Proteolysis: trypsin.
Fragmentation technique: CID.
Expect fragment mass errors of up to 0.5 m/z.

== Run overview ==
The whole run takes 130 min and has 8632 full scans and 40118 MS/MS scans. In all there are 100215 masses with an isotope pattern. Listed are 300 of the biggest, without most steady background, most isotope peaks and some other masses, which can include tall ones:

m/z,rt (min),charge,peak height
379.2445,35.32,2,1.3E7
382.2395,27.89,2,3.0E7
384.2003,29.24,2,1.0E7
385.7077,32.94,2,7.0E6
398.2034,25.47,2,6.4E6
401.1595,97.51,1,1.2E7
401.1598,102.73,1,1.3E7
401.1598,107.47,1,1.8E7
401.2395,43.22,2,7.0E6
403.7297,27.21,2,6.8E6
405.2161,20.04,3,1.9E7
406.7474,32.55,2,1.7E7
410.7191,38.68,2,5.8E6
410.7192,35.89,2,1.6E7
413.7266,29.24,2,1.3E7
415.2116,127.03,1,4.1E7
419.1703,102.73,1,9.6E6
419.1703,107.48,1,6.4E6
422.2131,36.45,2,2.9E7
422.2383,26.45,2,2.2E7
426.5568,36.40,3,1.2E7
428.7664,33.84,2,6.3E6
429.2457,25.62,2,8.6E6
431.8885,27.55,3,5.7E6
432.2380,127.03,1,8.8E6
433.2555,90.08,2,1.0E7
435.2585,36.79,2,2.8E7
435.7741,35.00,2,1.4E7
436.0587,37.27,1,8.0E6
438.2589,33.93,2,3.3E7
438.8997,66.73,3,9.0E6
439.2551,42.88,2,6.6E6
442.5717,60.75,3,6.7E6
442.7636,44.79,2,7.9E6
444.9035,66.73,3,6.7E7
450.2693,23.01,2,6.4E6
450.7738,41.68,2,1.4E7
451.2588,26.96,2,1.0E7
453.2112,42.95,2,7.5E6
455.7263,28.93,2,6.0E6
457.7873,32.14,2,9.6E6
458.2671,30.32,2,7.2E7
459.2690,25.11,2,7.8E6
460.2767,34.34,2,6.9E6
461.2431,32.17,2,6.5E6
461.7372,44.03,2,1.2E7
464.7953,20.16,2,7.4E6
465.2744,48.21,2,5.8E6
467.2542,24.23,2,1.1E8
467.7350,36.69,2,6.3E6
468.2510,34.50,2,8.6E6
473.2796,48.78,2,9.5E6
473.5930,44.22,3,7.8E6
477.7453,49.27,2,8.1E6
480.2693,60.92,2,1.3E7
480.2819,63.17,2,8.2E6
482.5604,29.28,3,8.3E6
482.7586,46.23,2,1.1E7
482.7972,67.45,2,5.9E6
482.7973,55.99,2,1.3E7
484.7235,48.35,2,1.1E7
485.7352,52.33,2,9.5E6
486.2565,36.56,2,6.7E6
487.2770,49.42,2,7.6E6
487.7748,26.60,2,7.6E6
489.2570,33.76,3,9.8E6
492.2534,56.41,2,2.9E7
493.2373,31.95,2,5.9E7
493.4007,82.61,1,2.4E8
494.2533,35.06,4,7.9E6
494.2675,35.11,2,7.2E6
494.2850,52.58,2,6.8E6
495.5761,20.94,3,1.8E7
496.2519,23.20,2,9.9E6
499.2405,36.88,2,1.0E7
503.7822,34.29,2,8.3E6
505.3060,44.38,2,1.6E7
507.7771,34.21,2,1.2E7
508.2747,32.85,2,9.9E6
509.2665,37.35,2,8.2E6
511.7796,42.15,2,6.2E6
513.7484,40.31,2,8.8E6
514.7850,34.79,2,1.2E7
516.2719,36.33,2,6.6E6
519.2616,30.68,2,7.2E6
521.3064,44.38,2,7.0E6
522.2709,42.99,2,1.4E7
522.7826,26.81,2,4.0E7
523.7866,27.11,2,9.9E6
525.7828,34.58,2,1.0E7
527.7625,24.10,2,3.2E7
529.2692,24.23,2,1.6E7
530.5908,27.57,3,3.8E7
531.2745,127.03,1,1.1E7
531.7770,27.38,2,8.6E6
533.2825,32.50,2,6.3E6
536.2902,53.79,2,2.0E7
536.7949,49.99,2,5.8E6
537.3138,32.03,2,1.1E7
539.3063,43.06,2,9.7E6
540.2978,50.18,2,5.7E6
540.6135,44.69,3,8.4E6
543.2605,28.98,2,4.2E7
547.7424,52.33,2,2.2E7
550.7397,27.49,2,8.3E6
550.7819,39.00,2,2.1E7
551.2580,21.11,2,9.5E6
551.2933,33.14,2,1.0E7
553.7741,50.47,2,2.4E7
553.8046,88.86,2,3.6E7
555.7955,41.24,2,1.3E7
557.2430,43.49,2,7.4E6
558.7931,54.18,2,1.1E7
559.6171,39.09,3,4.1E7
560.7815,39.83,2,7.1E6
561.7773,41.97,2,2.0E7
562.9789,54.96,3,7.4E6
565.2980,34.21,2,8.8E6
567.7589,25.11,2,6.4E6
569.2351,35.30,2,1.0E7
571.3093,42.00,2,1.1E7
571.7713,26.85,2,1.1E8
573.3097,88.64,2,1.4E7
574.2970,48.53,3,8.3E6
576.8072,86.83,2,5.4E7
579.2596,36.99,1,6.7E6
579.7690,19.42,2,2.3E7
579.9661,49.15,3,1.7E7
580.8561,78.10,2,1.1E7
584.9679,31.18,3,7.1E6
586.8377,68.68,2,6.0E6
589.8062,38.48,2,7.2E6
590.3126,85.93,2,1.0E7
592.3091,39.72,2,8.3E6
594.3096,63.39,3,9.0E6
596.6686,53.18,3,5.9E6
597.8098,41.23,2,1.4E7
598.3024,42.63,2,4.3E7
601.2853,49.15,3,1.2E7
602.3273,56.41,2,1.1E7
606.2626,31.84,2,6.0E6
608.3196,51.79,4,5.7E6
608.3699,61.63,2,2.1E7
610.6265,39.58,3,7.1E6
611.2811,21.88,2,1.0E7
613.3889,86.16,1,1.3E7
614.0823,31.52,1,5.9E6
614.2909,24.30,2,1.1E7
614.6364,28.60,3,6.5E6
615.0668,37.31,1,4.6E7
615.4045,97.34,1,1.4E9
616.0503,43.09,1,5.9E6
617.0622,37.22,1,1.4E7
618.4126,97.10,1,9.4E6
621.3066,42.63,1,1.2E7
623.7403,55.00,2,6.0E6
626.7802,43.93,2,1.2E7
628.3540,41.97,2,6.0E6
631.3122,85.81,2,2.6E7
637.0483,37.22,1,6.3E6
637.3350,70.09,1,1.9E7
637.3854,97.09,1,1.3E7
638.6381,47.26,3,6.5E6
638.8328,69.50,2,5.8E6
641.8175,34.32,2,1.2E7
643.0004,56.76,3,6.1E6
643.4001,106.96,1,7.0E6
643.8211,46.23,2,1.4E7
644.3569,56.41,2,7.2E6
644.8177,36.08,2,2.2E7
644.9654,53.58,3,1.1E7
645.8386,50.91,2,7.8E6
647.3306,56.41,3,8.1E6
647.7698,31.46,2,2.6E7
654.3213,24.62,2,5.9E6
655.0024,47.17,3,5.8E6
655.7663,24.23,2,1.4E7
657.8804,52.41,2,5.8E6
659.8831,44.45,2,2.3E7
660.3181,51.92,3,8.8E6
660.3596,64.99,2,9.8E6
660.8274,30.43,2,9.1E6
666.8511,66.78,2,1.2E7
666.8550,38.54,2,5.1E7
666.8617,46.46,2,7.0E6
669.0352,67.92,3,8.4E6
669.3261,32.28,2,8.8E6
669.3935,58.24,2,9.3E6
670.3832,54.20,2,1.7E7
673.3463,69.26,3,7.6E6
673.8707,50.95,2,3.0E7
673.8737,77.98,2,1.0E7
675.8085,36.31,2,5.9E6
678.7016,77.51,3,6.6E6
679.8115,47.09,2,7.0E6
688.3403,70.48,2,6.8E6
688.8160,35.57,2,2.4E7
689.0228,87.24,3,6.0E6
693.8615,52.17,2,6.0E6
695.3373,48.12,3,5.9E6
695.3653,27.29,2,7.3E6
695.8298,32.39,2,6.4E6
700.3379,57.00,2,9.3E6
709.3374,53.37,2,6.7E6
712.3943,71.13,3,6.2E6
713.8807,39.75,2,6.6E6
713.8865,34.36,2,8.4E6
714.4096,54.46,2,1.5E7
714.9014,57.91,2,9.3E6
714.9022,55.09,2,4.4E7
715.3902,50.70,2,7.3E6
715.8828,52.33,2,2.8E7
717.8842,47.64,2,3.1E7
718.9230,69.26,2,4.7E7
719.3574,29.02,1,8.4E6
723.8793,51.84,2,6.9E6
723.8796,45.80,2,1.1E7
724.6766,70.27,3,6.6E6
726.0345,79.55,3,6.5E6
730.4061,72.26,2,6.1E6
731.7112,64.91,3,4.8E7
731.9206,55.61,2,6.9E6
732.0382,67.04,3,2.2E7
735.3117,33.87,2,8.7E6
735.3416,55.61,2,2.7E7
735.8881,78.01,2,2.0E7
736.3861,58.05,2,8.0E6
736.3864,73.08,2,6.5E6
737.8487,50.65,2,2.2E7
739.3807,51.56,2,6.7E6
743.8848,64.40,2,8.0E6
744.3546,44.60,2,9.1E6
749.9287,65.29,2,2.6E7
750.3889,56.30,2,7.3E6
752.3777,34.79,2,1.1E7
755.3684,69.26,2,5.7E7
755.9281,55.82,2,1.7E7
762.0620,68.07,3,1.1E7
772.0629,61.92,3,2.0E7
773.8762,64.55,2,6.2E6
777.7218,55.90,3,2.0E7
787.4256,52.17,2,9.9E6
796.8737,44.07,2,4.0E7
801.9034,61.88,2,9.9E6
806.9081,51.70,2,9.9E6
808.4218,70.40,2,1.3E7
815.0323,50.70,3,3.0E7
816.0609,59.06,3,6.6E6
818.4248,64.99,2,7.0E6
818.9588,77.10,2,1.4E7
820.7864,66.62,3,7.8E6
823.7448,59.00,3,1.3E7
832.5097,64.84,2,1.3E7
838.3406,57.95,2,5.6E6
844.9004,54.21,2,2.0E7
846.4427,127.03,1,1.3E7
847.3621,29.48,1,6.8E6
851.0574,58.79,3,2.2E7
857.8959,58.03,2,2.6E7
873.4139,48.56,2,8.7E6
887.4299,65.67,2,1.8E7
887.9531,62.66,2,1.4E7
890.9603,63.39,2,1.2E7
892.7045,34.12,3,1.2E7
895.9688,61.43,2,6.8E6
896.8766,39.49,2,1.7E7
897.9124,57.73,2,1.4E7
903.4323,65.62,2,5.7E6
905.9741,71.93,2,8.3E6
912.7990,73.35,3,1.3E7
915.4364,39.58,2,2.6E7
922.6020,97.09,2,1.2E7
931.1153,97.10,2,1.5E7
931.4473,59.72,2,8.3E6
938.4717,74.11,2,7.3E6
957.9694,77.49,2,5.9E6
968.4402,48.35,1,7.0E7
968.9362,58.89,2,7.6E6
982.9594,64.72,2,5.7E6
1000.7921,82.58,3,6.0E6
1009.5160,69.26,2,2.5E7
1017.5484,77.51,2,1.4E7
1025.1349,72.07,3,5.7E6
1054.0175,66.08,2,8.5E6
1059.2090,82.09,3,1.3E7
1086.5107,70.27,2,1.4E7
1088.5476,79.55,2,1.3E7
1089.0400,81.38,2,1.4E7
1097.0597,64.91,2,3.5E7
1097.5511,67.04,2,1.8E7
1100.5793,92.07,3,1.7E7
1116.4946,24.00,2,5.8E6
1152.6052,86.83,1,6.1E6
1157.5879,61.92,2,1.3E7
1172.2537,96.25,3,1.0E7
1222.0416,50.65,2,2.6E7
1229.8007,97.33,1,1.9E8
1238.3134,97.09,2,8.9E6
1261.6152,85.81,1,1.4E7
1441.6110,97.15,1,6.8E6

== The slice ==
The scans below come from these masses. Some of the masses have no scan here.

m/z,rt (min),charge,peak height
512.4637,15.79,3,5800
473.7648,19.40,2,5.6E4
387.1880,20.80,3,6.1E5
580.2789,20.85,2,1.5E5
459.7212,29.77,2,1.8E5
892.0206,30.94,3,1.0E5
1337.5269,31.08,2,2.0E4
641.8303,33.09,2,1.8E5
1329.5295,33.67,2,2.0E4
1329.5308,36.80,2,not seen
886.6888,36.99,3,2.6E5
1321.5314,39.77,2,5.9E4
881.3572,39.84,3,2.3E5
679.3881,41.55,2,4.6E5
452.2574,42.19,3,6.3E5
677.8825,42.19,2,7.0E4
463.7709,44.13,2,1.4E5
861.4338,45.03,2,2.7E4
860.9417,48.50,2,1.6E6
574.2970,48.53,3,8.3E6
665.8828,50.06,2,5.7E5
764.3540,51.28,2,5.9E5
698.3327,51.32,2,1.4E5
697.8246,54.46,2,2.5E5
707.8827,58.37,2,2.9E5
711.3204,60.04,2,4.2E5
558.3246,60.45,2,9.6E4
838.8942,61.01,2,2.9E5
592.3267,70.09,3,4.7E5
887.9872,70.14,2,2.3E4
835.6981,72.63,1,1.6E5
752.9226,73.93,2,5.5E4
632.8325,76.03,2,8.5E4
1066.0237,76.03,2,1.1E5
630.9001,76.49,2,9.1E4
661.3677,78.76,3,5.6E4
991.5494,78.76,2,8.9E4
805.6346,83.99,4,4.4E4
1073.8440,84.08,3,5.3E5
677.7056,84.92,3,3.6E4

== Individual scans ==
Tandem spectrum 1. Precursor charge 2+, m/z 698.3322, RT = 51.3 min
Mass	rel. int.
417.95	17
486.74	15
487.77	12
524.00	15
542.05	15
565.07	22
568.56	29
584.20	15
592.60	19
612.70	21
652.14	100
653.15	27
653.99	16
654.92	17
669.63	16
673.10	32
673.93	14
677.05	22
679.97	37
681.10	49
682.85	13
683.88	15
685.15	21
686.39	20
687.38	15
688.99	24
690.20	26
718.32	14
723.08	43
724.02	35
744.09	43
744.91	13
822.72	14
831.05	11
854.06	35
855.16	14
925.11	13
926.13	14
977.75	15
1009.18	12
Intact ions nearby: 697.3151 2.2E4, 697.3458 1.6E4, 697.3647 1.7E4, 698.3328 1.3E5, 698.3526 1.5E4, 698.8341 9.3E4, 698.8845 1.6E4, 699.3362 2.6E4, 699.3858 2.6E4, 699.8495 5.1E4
Fragment annotation: 417.95 -> y3; 524.00 -> b5-18; 542.05 -> b5; 565.07 -> y4; 584.20 -> y10^2+; 652.14 -> y5; 653.15 -> y5 isotope; 673.10 -> b6; 673.93 -> b6 isotope; 688.99 -> precursor-18^2+; 723.08 -> y6; 744.09 -> b7; 744.91 -> b7 isotope; 831.05 -> b8; 854.06 -> y7; 855.16 -> y7 isotope; 925.11 -> y8
Sequences that fit:
* EVIEAMASFNER (confidence 99%)

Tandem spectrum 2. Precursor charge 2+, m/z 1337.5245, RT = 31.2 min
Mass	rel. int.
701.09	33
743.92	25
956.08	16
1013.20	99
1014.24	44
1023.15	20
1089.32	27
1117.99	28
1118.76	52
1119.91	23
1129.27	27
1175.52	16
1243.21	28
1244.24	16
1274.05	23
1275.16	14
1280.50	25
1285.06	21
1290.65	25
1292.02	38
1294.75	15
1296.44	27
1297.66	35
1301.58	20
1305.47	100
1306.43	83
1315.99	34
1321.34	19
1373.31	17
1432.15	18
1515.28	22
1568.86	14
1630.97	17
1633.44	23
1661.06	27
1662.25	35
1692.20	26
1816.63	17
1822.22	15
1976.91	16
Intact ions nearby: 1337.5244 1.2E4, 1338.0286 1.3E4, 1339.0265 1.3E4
Fragment annotation: 701.09 -> y9; 956.08 -> y12 or a10; 1013.20 -> y13; 1014.24 -> y13 isotope; 1023.15 -> b11-18; 1118.76 -> y27^2+; 1243.21 -> y15; 1244.24 -> y15 isotope; 1315.99 -> b14; 1633.44 -> y19; 1661.06 -> b17; 1662.25 -> b17 isotope
Sequences that fit:
* M(ox)YQGGAGGDMGGAM(ox)DDDGPSAGGASGAGPK (confidence 65%)
* M(ox)YQGGAGGDM(ox)GGAMDDDGPSAGGASGAGPK (confidence 10%)
* MYQGGAGGDM(ox)GGAM(ox)DDDGPSAGGASGAGPK (confidence 10%)

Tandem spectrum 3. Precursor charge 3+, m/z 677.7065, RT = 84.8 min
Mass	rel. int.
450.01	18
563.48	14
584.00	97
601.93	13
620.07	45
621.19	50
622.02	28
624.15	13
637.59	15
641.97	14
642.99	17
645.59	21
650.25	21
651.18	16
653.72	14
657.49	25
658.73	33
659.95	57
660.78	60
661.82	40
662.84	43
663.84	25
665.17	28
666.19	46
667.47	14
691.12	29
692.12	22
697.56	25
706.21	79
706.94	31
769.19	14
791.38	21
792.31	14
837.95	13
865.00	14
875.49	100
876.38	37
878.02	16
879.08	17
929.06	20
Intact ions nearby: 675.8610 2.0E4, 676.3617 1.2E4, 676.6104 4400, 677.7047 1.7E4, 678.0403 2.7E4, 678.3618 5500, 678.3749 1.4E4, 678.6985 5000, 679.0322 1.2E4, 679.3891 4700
Fragment annotation: 450.01 -> y3; 620.07 -> y5; 691.12 -> y6; 706.21 -> b12^2+; 791.38 -> b14^2+; 865.00 -> b15^2+; 929.06 -> b16^2+
Sequences that fit:
* NKLDENLLITWAGIFQR (confidence 90%)

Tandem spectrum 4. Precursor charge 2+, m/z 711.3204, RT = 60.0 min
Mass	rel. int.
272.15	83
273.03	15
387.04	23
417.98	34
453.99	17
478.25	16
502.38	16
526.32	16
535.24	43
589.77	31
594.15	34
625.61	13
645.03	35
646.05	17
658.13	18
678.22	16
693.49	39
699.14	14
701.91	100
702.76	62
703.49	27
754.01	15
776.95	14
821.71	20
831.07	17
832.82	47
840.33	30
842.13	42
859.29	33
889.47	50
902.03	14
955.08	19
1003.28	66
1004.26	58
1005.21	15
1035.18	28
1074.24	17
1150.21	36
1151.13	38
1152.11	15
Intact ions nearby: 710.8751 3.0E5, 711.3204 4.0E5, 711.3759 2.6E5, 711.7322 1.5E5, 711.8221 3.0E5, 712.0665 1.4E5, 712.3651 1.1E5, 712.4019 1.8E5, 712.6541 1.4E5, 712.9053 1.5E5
Fragment annotation: 272.15 -> y2; 387.04 -> y3; 594.15 -> y9^2+; 645.03 -> y5; 646.05 -> y5 isotope; 701.91 -> precursor-18^2+; 776.95 -> b6; 831.07 -> y6; 1035.18 -> b8; 1074.24 -> y8; 1150.21 -> b9
Sequences that fit:
* SFLDQWEEDPR (confidence 99%)

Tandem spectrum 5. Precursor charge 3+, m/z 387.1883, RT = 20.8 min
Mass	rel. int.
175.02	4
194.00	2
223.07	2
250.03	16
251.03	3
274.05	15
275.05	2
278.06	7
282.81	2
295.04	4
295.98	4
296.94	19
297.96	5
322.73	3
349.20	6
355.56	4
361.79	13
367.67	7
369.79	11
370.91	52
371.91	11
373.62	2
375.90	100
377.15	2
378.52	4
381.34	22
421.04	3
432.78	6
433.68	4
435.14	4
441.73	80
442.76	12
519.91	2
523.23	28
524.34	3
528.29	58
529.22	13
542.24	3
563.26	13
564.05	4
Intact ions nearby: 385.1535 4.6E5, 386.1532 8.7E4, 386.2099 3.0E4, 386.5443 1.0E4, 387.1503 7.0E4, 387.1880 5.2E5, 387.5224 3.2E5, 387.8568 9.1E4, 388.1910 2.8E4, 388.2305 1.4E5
Fragment annotation: 175.02 -> y1; 274.05 -> y2; 278.06 -> b2; 322.73 -> b5^2+; 381.34 -> precursor-18^3+; 441.73 -> y7^2+; 523.23 -> y8^2+
Sequences that fit:
* NYNHDEIVR (confidence 98%)

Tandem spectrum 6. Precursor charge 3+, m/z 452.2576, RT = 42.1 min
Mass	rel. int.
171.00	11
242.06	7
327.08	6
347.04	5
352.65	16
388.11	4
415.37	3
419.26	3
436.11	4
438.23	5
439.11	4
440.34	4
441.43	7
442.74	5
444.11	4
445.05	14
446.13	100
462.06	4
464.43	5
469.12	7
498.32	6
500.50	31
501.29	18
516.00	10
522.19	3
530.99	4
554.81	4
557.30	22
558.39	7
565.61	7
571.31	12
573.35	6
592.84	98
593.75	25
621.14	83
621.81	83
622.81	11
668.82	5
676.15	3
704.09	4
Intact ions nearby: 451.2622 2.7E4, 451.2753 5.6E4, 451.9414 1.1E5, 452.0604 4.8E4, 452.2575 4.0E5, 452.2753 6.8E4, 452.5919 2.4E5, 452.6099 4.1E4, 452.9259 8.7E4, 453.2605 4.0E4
Fragment annotation: 171.00 -> b2; 242.06 -> b3; 347.04 -> y3; 352.65 -> y6^2+; 445.05 -> y4-17; 446.13 -> precursor-18^3+; 462.06 -> y4; 500.50 -> y9^2+; 557.30 -> y10^2+; 592.84 -> y11^2+; 621.14 -> y12^2+
Sequences that fit:
* LGALPEALKDAEK (confidence 99%)

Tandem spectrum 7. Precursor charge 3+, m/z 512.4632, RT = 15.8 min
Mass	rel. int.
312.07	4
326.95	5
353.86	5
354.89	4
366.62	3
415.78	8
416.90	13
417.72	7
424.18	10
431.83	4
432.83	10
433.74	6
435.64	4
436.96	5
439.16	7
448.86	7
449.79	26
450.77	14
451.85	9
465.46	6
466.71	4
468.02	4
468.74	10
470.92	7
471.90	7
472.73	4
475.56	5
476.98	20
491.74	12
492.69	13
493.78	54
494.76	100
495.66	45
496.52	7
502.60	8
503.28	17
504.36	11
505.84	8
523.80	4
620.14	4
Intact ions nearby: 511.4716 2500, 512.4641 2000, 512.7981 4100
Fragment annotation: no assignments
Sequences that fit: unidentified

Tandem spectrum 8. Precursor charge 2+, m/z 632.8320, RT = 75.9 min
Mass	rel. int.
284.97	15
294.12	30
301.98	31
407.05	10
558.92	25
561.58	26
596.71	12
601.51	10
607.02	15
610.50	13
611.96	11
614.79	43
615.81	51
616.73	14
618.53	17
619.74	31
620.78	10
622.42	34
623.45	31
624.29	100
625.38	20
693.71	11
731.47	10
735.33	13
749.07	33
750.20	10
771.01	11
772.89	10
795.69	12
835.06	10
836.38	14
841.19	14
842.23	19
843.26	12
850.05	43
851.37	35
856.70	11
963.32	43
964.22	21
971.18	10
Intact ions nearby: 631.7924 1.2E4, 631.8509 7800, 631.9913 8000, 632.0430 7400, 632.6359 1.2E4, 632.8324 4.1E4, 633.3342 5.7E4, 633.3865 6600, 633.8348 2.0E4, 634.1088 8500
Fragment annotation: 294.12 -> y2; 301.98 -> b2; 407.05 -> y3; 749.07 -> y6; 750.20 -> y6 isotope; 841.19 -> b7-17; 850.05 -> y7; 963.32 -> y8; 964.22 -> y8 isotope; 971.18 -> b8
Sequences that fit:
* WDLTDNLIFK (confidence 98%)

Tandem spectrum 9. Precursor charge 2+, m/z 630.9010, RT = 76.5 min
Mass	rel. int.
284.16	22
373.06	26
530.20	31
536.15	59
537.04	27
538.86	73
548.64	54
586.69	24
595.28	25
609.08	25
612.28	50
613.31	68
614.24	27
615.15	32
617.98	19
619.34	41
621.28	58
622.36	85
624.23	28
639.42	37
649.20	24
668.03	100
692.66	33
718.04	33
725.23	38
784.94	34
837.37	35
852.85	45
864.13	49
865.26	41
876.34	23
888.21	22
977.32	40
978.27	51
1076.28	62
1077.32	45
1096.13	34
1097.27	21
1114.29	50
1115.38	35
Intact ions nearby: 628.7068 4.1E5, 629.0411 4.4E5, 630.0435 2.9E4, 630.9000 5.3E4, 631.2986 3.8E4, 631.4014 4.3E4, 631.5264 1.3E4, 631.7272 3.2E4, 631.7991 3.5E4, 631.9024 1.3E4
Fragment annotation: 284.16 -> b3; 373.06 -> y3; 536.15 -> y4; 537.04 -> y4 isotope; 538.86 -> y9^2+; 595.28 -> y10^2+ or b6-17; 612.28 -> b6; 649.20 -> y5; 725.23 -> b7; 876.34 -> y7; 888.21 -> b8; 977.32 -> y8; 1076.28 -> y9; 1077.32 -> y9 isotope; 1114.29 -> b10; 1115.38 -> b10 isotope
Sequences that fit:
* AIVTNLIYLIK (confidence 99%)

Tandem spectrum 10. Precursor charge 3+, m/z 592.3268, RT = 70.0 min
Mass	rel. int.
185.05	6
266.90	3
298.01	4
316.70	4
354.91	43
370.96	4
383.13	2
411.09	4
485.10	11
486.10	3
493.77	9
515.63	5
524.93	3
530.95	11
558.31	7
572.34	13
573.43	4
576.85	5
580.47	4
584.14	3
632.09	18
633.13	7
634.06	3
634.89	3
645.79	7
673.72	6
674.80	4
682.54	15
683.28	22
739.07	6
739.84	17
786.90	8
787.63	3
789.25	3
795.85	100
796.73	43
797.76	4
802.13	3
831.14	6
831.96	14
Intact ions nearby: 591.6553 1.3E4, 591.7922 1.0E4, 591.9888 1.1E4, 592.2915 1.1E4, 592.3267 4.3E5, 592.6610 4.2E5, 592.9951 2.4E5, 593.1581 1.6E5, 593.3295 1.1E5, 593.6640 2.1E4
Fragment annotation: 185.05 -> b2; 298.01 -> b3; 411.09 -> b4; 485.10 -> y3; 486.10 -> y3 isotope; 493.77 -> y8^2+; 515.63 -> b11^2+; 530.95 -> y14^3+; 572.34 -> b12^2+; 632.09 -> y4; 633.13 -> y4 isotope; 645.79 -> b13^2+; 683.28 -> y12^2+; 739.84 -> y13^2+; 789.25 -> b8; 795.85 -> y14^2+
Sequences that fit:
* LALLPHGSPSGLFYFR (confidence 99%)

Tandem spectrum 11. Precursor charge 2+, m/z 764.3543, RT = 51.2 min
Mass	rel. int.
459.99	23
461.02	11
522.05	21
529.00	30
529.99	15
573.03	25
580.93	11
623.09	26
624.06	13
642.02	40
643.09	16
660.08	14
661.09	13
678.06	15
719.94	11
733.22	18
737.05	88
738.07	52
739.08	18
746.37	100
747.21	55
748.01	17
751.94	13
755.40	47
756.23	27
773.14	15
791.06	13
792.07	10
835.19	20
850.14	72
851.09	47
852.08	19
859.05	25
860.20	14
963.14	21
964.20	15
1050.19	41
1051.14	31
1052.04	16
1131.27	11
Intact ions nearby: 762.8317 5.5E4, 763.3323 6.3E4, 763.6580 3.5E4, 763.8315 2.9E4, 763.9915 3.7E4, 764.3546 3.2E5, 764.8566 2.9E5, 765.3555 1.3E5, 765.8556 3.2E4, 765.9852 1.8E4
Fragment annotation: 459.99 -> b4-18; 522.05 -> y4; 623.09 -> y5; 624.06 -> y5 isotope; 660.08 -> b6-18; 678.06 -> b6; 737.05 -> y6; 738.07 -> y6 isotope; 755.40 -> precursor-18^2+; 773.14 -> b7-18; 791.06 -> b7; 850.14 -> y7; 851.09 -> y7 isotope; 963.14 -> y8; 964.20 -> y8 isotope; 1050.19 -> y9; 1051.14 -> y9 isotope
Sequences that fit:
* EGYQSLLNTDMEK (confidence 99%)

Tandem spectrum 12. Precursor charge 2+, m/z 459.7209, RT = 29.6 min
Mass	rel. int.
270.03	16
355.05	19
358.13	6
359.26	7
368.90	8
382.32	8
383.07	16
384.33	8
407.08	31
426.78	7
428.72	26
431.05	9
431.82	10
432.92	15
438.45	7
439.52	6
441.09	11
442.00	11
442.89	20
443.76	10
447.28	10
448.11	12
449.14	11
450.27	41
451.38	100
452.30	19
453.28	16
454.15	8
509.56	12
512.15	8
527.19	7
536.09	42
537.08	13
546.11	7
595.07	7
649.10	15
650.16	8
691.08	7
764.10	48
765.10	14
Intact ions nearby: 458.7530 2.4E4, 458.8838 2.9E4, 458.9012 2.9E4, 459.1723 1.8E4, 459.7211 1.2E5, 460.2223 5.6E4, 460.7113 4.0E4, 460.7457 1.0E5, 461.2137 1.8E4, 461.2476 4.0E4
Fragment annotation: 270.03 -> b3; 355.05 -> a4; 383.07 -> b4; 407.08 -> y3; 431.05 -> y7^2+; 450.27 -> precursor-18^2+; 512.15 -> b5; 536.09 -> y4; 537.08 -> y4 isotope; 595.07 -> b6-18; 649.10 -> y5; 650.16 -> y5 isotope; 764.10 -> y6; 765.10 -> y6 isotope
Sequences that fit:
* GPDLETMR (confidence 99%)

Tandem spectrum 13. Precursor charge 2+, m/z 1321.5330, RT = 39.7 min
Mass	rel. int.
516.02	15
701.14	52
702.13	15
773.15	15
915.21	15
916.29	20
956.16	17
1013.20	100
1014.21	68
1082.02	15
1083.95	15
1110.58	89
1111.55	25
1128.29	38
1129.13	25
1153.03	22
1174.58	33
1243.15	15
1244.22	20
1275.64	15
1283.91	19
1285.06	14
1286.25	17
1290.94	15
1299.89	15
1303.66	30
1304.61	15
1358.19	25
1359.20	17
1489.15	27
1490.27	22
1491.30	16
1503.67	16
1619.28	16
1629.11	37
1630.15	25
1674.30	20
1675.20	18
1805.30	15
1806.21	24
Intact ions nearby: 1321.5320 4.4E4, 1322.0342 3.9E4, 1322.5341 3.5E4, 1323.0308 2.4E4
Fragment annotation: 516.02 -> y6; 701.14 -> y9; 702.13 -> y9 isotope; 956.16 -> y12; 1013.20 -> y13; 1014.21 -> y13 isotope; 1082.02 -> b12; 1110.58 -> y27^2+; 1128.29 -> y14; 1129.13 -> y14 isotope; 1153.03 -> b13; 1174.58 -> y28^2+; 1243.15 -> y15; 1358.19 -> y16; 1359.20 -> y16 isotope; 1489.15 -> y17; 1490.27 -> y17 isotope; 1629.11 -> b17; 1630.15 -> b17 isotope; 1674.30 -> y20; 1675.20 -> y20 isotope; 1805.30 -> y21
Sequences that fit:
* MYQGGAGGDMGGAMDDDGPSAGGASGAGPK (confidence 90%)

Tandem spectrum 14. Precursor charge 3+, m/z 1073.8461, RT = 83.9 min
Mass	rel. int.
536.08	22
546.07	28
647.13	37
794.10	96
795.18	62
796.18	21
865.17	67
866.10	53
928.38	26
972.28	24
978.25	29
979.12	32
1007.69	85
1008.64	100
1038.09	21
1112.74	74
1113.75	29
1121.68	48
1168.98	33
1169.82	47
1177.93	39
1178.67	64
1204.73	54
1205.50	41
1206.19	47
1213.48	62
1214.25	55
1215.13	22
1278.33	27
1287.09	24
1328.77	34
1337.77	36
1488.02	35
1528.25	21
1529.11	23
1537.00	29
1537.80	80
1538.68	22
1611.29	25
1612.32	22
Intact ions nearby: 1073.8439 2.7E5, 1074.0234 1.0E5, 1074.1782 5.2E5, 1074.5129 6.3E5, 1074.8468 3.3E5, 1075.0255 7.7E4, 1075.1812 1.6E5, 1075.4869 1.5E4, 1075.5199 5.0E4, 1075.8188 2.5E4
Fragment annotation: 536.08 -> b5-18; 546.07 -> y5; 647.13 -> y6; 794.10 -> y7; 795.18 -> y7 isotope; 865.17 -> y8; 978.25 -> y9; 1007.69 -> b18^2+; 1038.09 -> b10; 1121.68 -> b20^2+; 1168.98 -> b21-18^2+; 1177.93 -> b21^2+; 1213.48 -> b22^2+; 1278.33 -> b23-17^2+ or b23-18^2+; 1287.09 -> b23^2+; 1337.77 -> b24^2+; 1488.02 -> b27^2+; 1528.25 -> b28-18^2+; 1537.00 -> b28^2+
Sequences that fit:
* TLSHDNTGPDPSWDVEYVEVIAFTDNAVK (confidence 90%)

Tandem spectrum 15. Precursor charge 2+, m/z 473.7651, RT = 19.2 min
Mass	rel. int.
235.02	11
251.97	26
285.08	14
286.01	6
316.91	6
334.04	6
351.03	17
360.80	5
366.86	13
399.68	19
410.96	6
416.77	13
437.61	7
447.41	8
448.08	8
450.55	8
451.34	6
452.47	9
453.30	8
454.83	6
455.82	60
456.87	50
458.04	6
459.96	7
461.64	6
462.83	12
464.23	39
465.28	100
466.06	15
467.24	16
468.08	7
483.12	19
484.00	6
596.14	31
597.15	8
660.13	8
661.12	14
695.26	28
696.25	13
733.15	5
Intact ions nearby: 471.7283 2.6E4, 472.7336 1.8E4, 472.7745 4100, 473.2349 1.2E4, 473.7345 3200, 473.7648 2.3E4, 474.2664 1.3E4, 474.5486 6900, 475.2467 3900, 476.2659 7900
Fragment annotation: 235.02 -> b2-17; 251.97 -> b2; 334.04 -> b3-17; 351.03 -> b3; 416.77 -> y7^2+; 464.23 -> b4; 483.12 -> y4; 484.00 -> y4 isotope; 596.14 -> y5; 597.15 -> y5 isotope; 695.26 -> y6; 696.25 -> y6 isotope
Sequences that fit:
* NHVLPNPR (confidence 95%)

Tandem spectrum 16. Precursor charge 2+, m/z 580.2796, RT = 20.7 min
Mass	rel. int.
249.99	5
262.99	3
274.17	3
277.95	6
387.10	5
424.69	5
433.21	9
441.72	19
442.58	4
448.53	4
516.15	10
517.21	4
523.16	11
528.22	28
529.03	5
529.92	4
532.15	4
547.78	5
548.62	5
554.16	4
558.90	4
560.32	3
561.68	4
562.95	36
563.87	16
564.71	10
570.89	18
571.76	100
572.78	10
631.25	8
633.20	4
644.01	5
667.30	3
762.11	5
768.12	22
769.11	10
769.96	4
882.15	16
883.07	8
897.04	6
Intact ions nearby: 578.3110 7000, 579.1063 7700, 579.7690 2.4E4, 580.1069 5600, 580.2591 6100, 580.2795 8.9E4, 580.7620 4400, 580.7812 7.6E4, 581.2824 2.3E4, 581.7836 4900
Same neutral mass as scan 5, at another charge and at about the same time. The peaks in common include that scan's b2, y2, y7^2+ and y8^2+.
Fragment annotation: 249.99 -> a2; 274.17 -> y2; 277.95 -> b2; 387.10 -> y3; 441.72 -> y7^2+; 516.15 -> y4; 517.21 -> y4 isotope; 523.16 -> y8^2+; 529.03 -> b4; 570.89 -> precursor-18^2+; 631.25 -> y5; 644.01 -> b5; 768.12 -> y6; 769.11 -> y6 isotope; 882.15 -> y7; 883.07 -> y7 isotope
Sequences that fit:
* NYNHDEIVR (confidence 99%)

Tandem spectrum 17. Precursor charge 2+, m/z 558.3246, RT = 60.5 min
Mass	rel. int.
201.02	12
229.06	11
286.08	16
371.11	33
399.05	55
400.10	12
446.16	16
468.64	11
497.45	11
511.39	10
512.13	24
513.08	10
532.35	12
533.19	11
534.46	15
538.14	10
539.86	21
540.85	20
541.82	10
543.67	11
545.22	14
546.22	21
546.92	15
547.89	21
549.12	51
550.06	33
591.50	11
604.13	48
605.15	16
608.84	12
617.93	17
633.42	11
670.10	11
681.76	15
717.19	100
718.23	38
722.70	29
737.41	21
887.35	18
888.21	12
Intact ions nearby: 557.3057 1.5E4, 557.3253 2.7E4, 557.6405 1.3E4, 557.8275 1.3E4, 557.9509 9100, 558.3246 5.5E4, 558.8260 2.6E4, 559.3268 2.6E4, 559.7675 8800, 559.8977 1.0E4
Fragment annotation: 201.02 -> a2; 229.06 -> b2; 286.08 -> b3; 371.11 -> a4; 399.05 -> b4; 400.10 -> b4 isotope; 446.16 -> y4; 512.13 -> b5; 513.08 -> b5 isotope; 549.12 -> precursor-18^2+; 604.13 -> y6; 605.15 -> y6 isotope; 670.10 -> b7; 717.19 -> y7; 718.23 -> y7 isotope; 887.35 -> y9; 888.21 -> y9 isotope
Sequences that fit:
* DLGILSASIAR (confidence 95%)

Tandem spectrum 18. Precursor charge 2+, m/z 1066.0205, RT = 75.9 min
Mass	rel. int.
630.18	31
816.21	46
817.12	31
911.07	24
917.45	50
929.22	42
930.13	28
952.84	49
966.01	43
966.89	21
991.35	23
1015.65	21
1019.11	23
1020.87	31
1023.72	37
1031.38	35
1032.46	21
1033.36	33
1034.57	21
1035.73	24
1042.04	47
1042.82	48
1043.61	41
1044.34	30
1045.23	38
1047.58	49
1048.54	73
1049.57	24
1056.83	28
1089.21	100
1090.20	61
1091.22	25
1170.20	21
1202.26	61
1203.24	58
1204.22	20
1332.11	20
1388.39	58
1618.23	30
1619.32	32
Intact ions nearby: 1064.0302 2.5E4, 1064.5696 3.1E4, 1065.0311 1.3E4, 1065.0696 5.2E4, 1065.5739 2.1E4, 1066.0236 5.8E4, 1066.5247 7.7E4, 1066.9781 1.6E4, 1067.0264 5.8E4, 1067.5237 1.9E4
Fragment annotation: 630.18 -> y6; 816.21 -> y7; 817.12 -> y7 isotope; 911.07 -> b10-18; 917.45 -> y17^2+; 929.22 -> y8 or b10; 952.84 -> y18^2+; 1056.83 -> precursor-18^2+; 1089.21 -> y9; 1090.20 -> y9 isotope; 1202.26 -> y10 or b12; 1388.39 -> y12
Sequences that fit:
* LLASGADDGEIC(cam)IWDLASPK (confidence 90%)

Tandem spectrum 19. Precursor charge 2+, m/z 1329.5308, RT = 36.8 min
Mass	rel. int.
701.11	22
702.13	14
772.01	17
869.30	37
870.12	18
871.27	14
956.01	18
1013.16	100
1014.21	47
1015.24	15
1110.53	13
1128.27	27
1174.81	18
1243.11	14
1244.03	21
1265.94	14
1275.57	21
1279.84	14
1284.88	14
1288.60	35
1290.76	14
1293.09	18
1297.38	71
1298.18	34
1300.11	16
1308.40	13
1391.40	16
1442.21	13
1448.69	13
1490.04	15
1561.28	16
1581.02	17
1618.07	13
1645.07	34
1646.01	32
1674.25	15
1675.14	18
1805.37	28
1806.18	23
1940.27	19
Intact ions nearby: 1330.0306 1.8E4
Compared with scan 13, the neutral mass is about 16.00 Da heavier. Shared peaks include scan 13's y9, y13, y14, y15 and y21. Moved by the same mass: that scan's b17 to 1645.07.
Fragment annotation: 701.11 -> y9; 772.01 -> y10; 956.01 -> y12 or a10; 1013.16 -> y13; 1014.21 -> y13 isotope; 1128.27 -> y14; 1243.11 -> y15; 1300.11 -> b14; 1645.07 -> b17; 1646.01 -> b17 isotope; 1674.25 -> y20 or a18; 1805.37 -> y21; 1806.18 -> y21 isotope; 1940.27 -> b21-17
Sequences that fit:
* M(ox)YQGGAGGDMGGAMDDDGPSAGGASGAGPK (confidence 80%)
* MYQGGAGGDM(ox)GGAMDDDGPSAGGASGAGPK (confidence 5%)

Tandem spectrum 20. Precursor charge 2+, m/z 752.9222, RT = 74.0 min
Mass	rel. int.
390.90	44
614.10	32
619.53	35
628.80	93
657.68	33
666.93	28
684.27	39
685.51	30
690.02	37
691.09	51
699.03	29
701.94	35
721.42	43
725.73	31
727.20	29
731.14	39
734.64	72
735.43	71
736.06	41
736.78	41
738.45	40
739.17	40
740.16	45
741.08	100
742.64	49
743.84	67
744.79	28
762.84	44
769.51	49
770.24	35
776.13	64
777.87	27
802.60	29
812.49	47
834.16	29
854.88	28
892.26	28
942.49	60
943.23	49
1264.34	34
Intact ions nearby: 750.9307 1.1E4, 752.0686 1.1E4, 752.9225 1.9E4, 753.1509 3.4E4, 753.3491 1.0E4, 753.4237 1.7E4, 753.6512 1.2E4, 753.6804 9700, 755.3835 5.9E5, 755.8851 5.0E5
Fragment annotation: 743.84 -> precursor-18^2+
Sequences that fit:
* LQFLSLLDNNVTK (confidence 60%)

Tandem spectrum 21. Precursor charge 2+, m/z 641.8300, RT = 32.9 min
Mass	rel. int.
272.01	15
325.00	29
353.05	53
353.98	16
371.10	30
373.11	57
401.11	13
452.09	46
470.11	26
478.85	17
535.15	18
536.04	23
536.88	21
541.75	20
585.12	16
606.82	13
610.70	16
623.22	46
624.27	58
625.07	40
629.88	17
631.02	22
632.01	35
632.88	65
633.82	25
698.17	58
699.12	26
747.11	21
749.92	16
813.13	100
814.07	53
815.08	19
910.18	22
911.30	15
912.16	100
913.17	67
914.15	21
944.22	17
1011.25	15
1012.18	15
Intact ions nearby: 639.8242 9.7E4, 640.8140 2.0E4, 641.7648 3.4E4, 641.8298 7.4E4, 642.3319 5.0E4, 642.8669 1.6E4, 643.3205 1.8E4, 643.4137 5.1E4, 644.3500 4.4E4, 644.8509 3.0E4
Fragment annotation: 272.01 -> b3; 353.05 -> b4-18; 353.98 -> b4-18 isotope; 371.10 -> b4; 373.11 -> y3; 452.09 -> b5-18; 470.11 -> b5; 541.75 -> y10^2+; 585.12 -> b6; 632.88 -> precursor-18^2+; 698.17 -> y6; 699.12 -> y6 isotope; 813.13 -> y7; 814.07 -> y7 isotope; 910.18 -> b9; 911.30 -> b9 isotope; 912.16 -> y8; 913.17 -> y8 isotope; 1011.25 -> y9
Sequences that fit:
* EAAVVDPVEPEK (confidence 99%)

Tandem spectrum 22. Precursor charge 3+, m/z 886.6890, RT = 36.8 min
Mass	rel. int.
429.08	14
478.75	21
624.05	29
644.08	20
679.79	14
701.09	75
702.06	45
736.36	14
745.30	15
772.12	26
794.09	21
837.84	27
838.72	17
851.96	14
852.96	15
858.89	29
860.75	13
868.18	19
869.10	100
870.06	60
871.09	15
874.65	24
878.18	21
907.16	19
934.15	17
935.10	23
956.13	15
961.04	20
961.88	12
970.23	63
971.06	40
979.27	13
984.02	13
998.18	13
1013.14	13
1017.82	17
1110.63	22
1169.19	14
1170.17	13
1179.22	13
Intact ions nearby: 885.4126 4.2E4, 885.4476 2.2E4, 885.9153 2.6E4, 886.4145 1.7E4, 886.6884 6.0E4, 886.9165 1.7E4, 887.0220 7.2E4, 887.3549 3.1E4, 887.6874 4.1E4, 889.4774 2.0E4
Fragment annotation: 429.08 -> y5; 478.75 -> y12^2+; 624.05 -> b6; 644.08 -> y8; 679.79 -> y16^2+; 701.09 -> y9; 702.06 -> y9 isotope; 745.30 -> y17^2+; 772.12 -> y10; 837.84 -> y20^2+; 852.96 -> b9; 956.13 -> a10 or y12; 970.23 -> b21-18^2+; 979.27 -> b21^2+; 984.02 -> b10; 1013.14 -> a11 or y13; 1017.82 -> y24^2+; 1169.19 -> b13; 1179.22 -> b27^2+
Sequences that fit:
* M(ox)YQGGAGGDMGGAMDDDGPSAGGASGAGPK (confidence 85%)
* MYQGGAGGDM(ox)GGAMDDDGPSAGGASGAGPK (confidence 5%)

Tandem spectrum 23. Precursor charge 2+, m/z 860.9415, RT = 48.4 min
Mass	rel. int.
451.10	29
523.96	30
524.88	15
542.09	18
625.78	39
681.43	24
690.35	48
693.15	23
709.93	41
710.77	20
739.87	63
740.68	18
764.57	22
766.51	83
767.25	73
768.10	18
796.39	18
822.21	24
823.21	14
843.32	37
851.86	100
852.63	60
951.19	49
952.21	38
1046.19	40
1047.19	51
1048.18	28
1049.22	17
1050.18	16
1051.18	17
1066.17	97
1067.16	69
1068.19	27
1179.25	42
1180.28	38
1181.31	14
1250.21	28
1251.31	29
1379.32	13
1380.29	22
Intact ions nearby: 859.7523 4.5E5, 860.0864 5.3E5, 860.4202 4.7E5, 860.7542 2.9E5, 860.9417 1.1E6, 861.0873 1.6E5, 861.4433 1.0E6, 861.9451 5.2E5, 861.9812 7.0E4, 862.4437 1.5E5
Fragment annotation: 451.10 -> y3; 523.96 -> b5-18; 542.09 -> b5; 625.78 -> y10^2+; 690.35 -> y11^2+; 693.15 -> y5; 739.87 -> y12^2+; 796.39 -> y13^2+; 822.21 -> y6; 823.21 -> y6 isotope; 851.86 -> precursor-18^2+; 951.19 -> y7; 952.21 -> y7 isotope; 1066.17 -> y8; 1067.16 -> y8 isotope; 1179.25 -> y9; 1180.28 -> y9 isotope; 1250.21 -> y10; 1379.32 -> y11
Sequences that fit:
* ELVEAIDEENKYIR (confidence 99%)

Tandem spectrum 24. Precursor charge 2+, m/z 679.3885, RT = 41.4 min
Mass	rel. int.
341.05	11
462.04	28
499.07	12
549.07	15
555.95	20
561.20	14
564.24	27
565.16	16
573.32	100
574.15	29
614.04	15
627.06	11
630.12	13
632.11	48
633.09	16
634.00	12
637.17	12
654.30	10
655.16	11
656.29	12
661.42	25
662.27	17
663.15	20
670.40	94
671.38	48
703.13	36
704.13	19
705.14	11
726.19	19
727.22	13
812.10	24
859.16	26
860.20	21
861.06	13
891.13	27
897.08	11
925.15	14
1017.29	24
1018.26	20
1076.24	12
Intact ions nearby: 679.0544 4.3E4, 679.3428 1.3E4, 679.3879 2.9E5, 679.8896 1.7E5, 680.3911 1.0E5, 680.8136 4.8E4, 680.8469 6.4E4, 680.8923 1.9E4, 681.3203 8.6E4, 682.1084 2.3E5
Fragment annotation: 341.05 -> b3; 462.04 -> y4; 499.07 -> b5; 555.95 -> b6; 573.32 -> y12^2+; 632.11 -> y6; 633.09 -> y6 isotope; 637.17 -> b7-18; 655.16 -> b7; 670.40 -> precursor-18^2+; 703.13 -> y7; 704.13 -> y7 isotope; 726.19 -> b8; 859.16 -> y9; 1017.29 -> y11
Sequences that fit:
* VLQGTGVAGIEVSK (confidence 99%)

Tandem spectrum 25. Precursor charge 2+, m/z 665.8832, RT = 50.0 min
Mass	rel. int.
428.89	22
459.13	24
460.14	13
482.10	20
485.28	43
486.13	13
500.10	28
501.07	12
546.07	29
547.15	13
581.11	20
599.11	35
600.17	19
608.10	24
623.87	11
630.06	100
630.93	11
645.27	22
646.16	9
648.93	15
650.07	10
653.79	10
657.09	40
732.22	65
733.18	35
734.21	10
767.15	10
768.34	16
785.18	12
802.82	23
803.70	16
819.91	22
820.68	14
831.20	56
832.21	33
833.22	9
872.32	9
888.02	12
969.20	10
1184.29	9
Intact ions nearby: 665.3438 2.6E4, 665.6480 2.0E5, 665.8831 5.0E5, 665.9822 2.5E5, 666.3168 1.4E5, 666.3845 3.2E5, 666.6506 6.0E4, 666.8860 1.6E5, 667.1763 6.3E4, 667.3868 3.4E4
Fragment annotation: 459.13 -> y4; 482.10 -> b5-18; 500.10 -> b5; 501.07 -> b5 isotope; 546.07 -> y5; 547.15 -> y5 isotope; 581.11 -> b6-18; 599.11 -> b6; 645.27 -> y6; 646.16 -> y6 isotope; 657.09 -> precursor-18^2+; 732.22 -> y7; 733.18 -> y7 isotope; 767.15 -> b8-18; 785.18 -> b8; 831.20 -> y8; 832.21 -> y8 isotope; 872.32 -> b9
Sequences that fit:
* VGETLVSVSNVVK (confidence 99%)

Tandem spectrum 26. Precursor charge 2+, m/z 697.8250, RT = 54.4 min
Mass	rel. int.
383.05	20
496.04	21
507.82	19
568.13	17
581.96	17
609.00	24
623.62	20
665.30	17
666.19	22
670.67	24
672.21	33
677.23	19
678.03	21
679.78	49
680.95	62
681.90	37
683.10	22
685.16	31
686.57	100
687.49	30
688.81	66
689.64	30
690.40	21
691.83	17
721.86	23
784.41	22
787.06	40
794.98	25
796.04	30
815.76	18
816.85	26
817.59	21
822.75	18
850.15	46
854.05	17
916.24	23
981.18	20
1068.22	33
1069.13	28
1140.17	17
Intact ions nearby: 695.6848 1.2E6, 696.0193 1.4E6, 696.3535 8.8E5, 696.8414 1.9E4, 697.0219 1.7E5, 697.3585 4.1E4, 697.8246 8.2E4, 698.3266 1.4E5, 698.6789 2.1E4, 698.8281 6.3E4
Fragment annotation: 581.96 -> b6-18; 609.00 -> y5; 688.81 -> precursor-18^2+; 794.98 -> y6; 981.18 -> y7; 1068.22 -> y8; 1069.13 -> y8 isotope
Sequences that fit:
* PSAASWWMTTEK (confidence 70%)

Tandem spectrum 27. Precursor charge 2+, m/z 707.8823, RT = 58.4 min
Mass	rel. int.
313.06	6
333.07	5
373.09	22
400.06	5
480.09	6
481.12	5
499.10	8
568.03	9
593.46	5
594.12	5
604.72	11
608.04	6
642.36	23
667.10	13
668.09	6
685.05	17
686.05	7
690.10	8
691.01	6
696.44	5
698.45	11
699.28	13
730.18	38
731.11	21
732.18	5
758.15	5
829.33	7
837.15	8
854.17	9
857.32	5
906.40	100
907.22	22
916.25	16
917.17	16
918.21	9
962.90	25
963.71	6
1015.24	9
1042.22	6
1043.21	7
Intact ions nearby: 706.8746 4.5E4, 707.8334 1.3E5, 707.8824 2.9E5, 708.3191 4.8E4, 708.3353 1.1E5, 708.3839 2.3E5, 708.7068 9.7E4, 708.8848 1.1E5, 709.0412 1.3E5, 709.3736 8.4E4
Fragment annotation: 373.09 -> y3; 400.06 -> b5; 499.10 -> b6; 568.03 -> b7-18; 667.10 -> b8-18; 668.09 -> b8-18 isotope; 685.05 -> b8; 686.05 -> b8 isotope; 698.45 -> precursor-18^2+; 730.18 -> y6; 731.11 -> y6 isotope; 829.33 -> y7; 916.25 -> y8; 1015.24 -> y9; 1042.22 -> b11
Sequences that fit:
* VGGGEVSVPFLPEK (confidence 90%)

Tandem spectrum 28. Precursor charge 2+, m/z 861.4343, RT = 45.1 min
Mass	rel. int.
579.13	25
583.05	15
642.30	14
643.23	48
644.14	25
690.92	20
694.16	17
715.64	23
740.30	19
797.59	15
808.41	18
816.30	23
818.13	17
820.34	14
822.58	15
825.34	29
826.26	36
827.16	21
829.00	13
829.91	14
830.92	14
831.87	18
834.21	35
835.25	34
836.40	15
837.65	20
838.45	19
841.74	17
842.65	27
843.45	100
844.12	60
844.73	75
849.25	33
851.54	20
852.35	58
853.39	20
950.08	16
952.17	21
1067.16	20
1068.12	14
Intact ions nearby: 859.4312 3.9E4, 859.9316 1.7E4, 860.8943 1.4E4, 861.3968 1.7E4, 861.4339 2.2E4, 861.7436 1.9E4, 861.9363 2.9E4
Fragment annotation: 579.13 -> y4; 694.16 -> y5; 740.30 -> y12^2+; 852.35 -> precursor-18^2+; 952.17 -> y7; 1067.16 -> y8; 1068.12 -> y8 isotope
Sequences that fit:
* ELVEAIDEEN(deam)KYIR (confidence 55%)

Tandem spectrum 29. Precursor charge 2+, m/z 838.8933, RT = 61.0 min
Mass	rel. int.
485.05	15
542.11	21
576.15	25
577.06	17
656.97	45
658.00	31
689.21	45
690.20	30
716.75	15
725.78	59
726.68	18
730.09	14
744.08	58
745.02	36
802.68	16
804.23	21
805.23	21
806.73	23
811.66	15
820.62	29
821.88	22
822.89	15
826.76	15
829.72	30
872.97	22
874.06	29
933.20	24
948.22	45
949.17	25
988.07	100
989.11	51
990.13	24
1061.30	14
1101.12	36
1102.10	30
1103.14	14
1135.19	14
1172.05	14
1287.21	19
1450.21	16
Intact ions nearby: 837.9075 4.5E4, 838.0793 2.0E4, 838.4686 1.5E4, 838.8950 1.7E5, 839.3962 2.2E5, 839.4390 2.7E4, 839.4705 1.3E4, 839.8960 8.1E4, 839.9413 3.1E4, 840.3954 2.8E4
Fragment annotation: 485.05 -> y3; 542.11 -> y4; 576.15 -> b5; 656.97 -> y5; 689.21 -> b6; 716.75 -> y12-18^2+; 725.78 -> y12^2+; 744.08 -> y6; 745.02 -> y6 isotope; 804.23 -> b7; 829.72 -> precursor-18^2+; 872.97 -> y7; 933.20 -> b8; 988.07 -> y8; 989.11 -> y8 isotope; 1101.12 -> y9; 1102.10 -> y9 isotope; 1135.19 -> b10; 1172.05 -> y10; 1287.21 -> y11; 1450.21 -> y12
Sequences that fit:
* ILYDAIDESN(deam)GFYR (confidence 98%)

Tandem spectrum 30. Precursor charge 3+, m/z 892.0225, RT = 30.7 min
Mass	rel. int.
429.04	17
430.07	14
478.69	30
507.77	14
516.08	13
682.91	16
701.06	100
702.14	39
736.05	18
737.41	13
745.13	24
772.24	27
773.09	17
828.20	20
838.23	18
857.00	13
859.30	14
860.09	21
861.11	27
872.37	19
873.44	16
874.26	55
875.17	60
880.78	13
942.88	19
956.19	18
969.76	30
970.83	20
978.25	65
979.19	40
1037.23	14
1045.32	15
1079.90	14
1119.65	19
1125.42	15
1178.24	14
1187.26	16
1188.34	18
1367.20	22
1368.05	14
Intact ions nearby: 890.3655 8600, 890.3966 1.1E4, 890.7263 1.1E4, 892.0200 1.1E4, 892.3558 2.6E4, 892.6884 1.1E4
Relative to scan 22, the neutral mass is about 16.00 Da heavier. The peaks in common include that scan's y5, y9, y10, y12^2+, y17^2+ and y20^2+. Moved by the same mass, divided by the ion's charge: scan 22's b27^2+ to 1187.26.
Fragment annotation: 429.04 -> y5; 478.69 -> y12^2+; 516.08 -> y6; 701.06 -> y9; 702.14 -> y9 isotope; 745.13 -> y17^2+; 772.24 -> y10; 773.09 -> y10 isotope; 838.23 -> y20^2+; 859.30 -> y11; 860.09 -> b18^2+; 942.88 -> b20-18^2+; 956.19 -> y12; 978.25 -> b21-18^2+; 1079.90 -> b24^2+; 1178.24 -> b27-18^2+; 1187.26 -> b27^2+
Sequences that fit:
* M(ox)YQGGAGGDM(ox)GGAMDDDGPSAGGASGAGPK (confidence 50%)
* MYQGGAGGDM(ox)GGAM(ox)DDDGPSAGGASGAGPK (confidence 20%)
* M(ox)YQGGAGGDMGGAM(ox)DDDGPSAGGASGAGPK (confidence 15%)

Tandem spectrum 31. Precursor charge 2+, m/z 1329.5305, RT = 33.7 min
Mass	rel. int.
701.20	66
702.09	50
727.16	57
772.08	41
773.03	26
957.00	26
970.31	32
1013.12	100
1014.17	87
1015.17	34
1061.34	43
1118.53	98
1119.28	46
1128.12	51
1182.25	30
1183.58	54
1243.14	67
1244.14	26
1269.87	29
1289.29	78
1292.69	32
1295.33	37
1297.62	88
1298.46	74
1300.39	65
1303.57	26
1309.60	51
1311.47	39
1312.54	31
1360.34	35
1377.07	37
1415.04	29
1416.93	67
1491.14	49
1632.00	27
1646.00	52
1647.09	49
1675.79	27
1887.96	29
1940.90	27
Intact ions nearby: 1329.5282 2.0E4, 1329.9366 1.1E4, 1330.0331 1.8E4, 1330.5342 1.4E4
Fragment annotation: 701.20 -> y9; 772.08 -> y10; 773.03 -> y10 isotope; 1013.12 -> y13; 1061.34 -> y25^2+; 1118.53 -> y27^2+; 1128.12 -> y14; 1182.25 -> y28^2+; 1243.14 -> y15; 1244.14 -> y15 isotope; 1300.39 -> b14; 1415.04 -> b15
Sequences that fit:
* MYQGGAGGDM(ox)GGAMDDDGPSAGGASGAGPK (confidence 50%)
* MYQGGAGGDMGGAM(ox)DDDGPSAGGASGAGPK (confidence 35%)
* M(ox)YQGGAGGDMGGAMDDDGPSAGGASGAGPK (confidence 5%)

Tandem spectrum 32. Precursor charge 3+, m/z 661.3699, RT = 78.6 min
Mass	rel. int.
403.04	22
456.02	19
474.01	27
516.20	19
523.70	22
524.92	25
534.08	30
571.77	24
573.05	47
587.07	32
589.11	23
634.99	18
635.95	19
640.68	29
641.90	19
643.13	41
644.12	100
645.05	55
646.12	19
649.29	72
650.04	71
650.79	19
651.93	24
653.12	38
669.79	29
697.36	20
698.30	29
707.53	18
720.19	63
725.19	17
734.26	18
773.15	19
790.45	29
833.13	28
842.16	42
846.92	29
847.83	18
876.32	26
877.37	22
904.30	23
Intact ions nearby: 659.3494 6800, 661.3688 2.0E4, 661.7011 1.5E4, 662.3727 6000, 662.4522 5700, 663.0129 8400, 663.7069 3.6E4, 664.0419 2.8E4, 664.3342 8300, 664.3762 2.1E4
Fragment annotation: 403.04 -> y3; 516.20 -> y4; 571.77 -> y11^2+; 573.05 -> b6; 587.07 -> y5; 644.12 -> y6; 645.05 -> y6 isotope; 669.79 -> b14^2+; 698.30 -> b15^2+; 790.45 -> b17^2+ or y16-18^2+; 846.92 -> b18^2+; 904.30 -> b19^2+
Sequences that fit:
* VIGDTSGPILGTNLGALLDR (confidence 90%)

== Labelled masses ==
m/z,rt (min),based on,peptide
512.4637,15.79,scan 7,no label
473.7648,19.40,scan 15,NHVLPNPR
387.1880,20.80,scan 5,NYNHDEIVR
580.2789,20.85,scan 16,NYNHDEIVR
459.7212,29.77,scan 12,GPDLETMR
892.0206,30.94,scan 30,M(ox)YQGGAGGDM(ox)GGAMDDDGPSAGGASGAGPK (site uncertain)
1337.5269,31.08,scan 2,M(ox)YQGGAGGDMGGAM(ox)DDDGPSAGGASGAGPK (site uncertain)
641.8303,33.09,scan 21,EAAVVDPVEPEK
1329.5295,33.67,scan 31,MYQGGAGGDM(ox)GGAMDDDGPSAGGASGAGPK (site uncertain)
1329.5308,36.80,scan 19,M(ox)YQGGAGGDMGGAMDDDGPSAGGASGAGPK (site uncertain)
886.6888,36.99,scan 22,M(ox)YQGGAGGDMGGAMDDDGPSAGGASGAGPK (site uncertain)
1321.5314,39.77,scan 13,MYQGGAGGDMGGAMDDDGPSAGGASGAGPK
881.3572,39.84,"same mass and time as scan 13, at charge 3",MYQGGAGGDMGGAMDDDGPSAGGASGAGPK
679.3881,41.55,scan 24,VLQGTGVAGIEVSK
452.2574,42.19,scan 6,LGALPEALKDAEK
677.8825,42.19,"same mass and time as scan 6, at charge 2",LGALPEALKDAEK
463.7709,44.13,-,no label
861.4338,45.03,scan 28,ELVEAIDEEN(deam)KYIR (uncertain)
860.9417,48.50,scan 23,ELVEAIDEENKYIR
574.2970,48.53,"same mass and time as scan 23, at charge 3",ELVEAIDEENKYIR
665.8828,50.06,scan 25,VGETLVSVSNVVK
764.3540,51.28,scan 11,EGYQSLLNTDMEK
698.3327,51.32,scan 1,EVIEAMASFNER
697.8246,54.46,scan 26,PSAASWWMTTEK (uncertain)
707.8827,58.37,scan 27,VGGGEVSVPFLPEK
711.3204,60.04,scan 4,SFLDQWEEDPR
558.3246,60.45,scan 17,DLGILSASIAR
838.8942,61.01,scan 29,ILYDAIDESN(deam)GFYR
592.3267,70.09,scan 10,LALLPHGSPSGLFYFR
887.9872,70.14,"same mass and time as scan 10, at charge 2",LALLPHGSPSGLFYFR
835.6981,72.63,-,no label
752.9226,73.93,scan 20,LQFLSLLDNNVTK (uncertain)
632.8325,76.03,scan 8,WDLTDNLIFK
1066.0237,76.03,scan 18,LLASGADDGEIC(cam)IWDLASPK
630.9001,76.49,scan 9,AIVTNLIYLIK
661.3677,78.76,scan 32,VIGDTSGPILGTNLGALLDR
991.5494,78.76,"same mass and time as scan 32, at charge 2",VIGDTSGPILGTNLGALLDR
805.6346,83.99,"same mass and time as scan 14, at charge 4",TLSHDNTGPDPSWDVEYVEVIAFTDNAVK
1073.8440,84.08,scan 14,TLSHDNTGPDPSWDVEYVEVIAFTDNAVK
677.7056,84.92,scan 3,NKLDENLLITWAGIFQR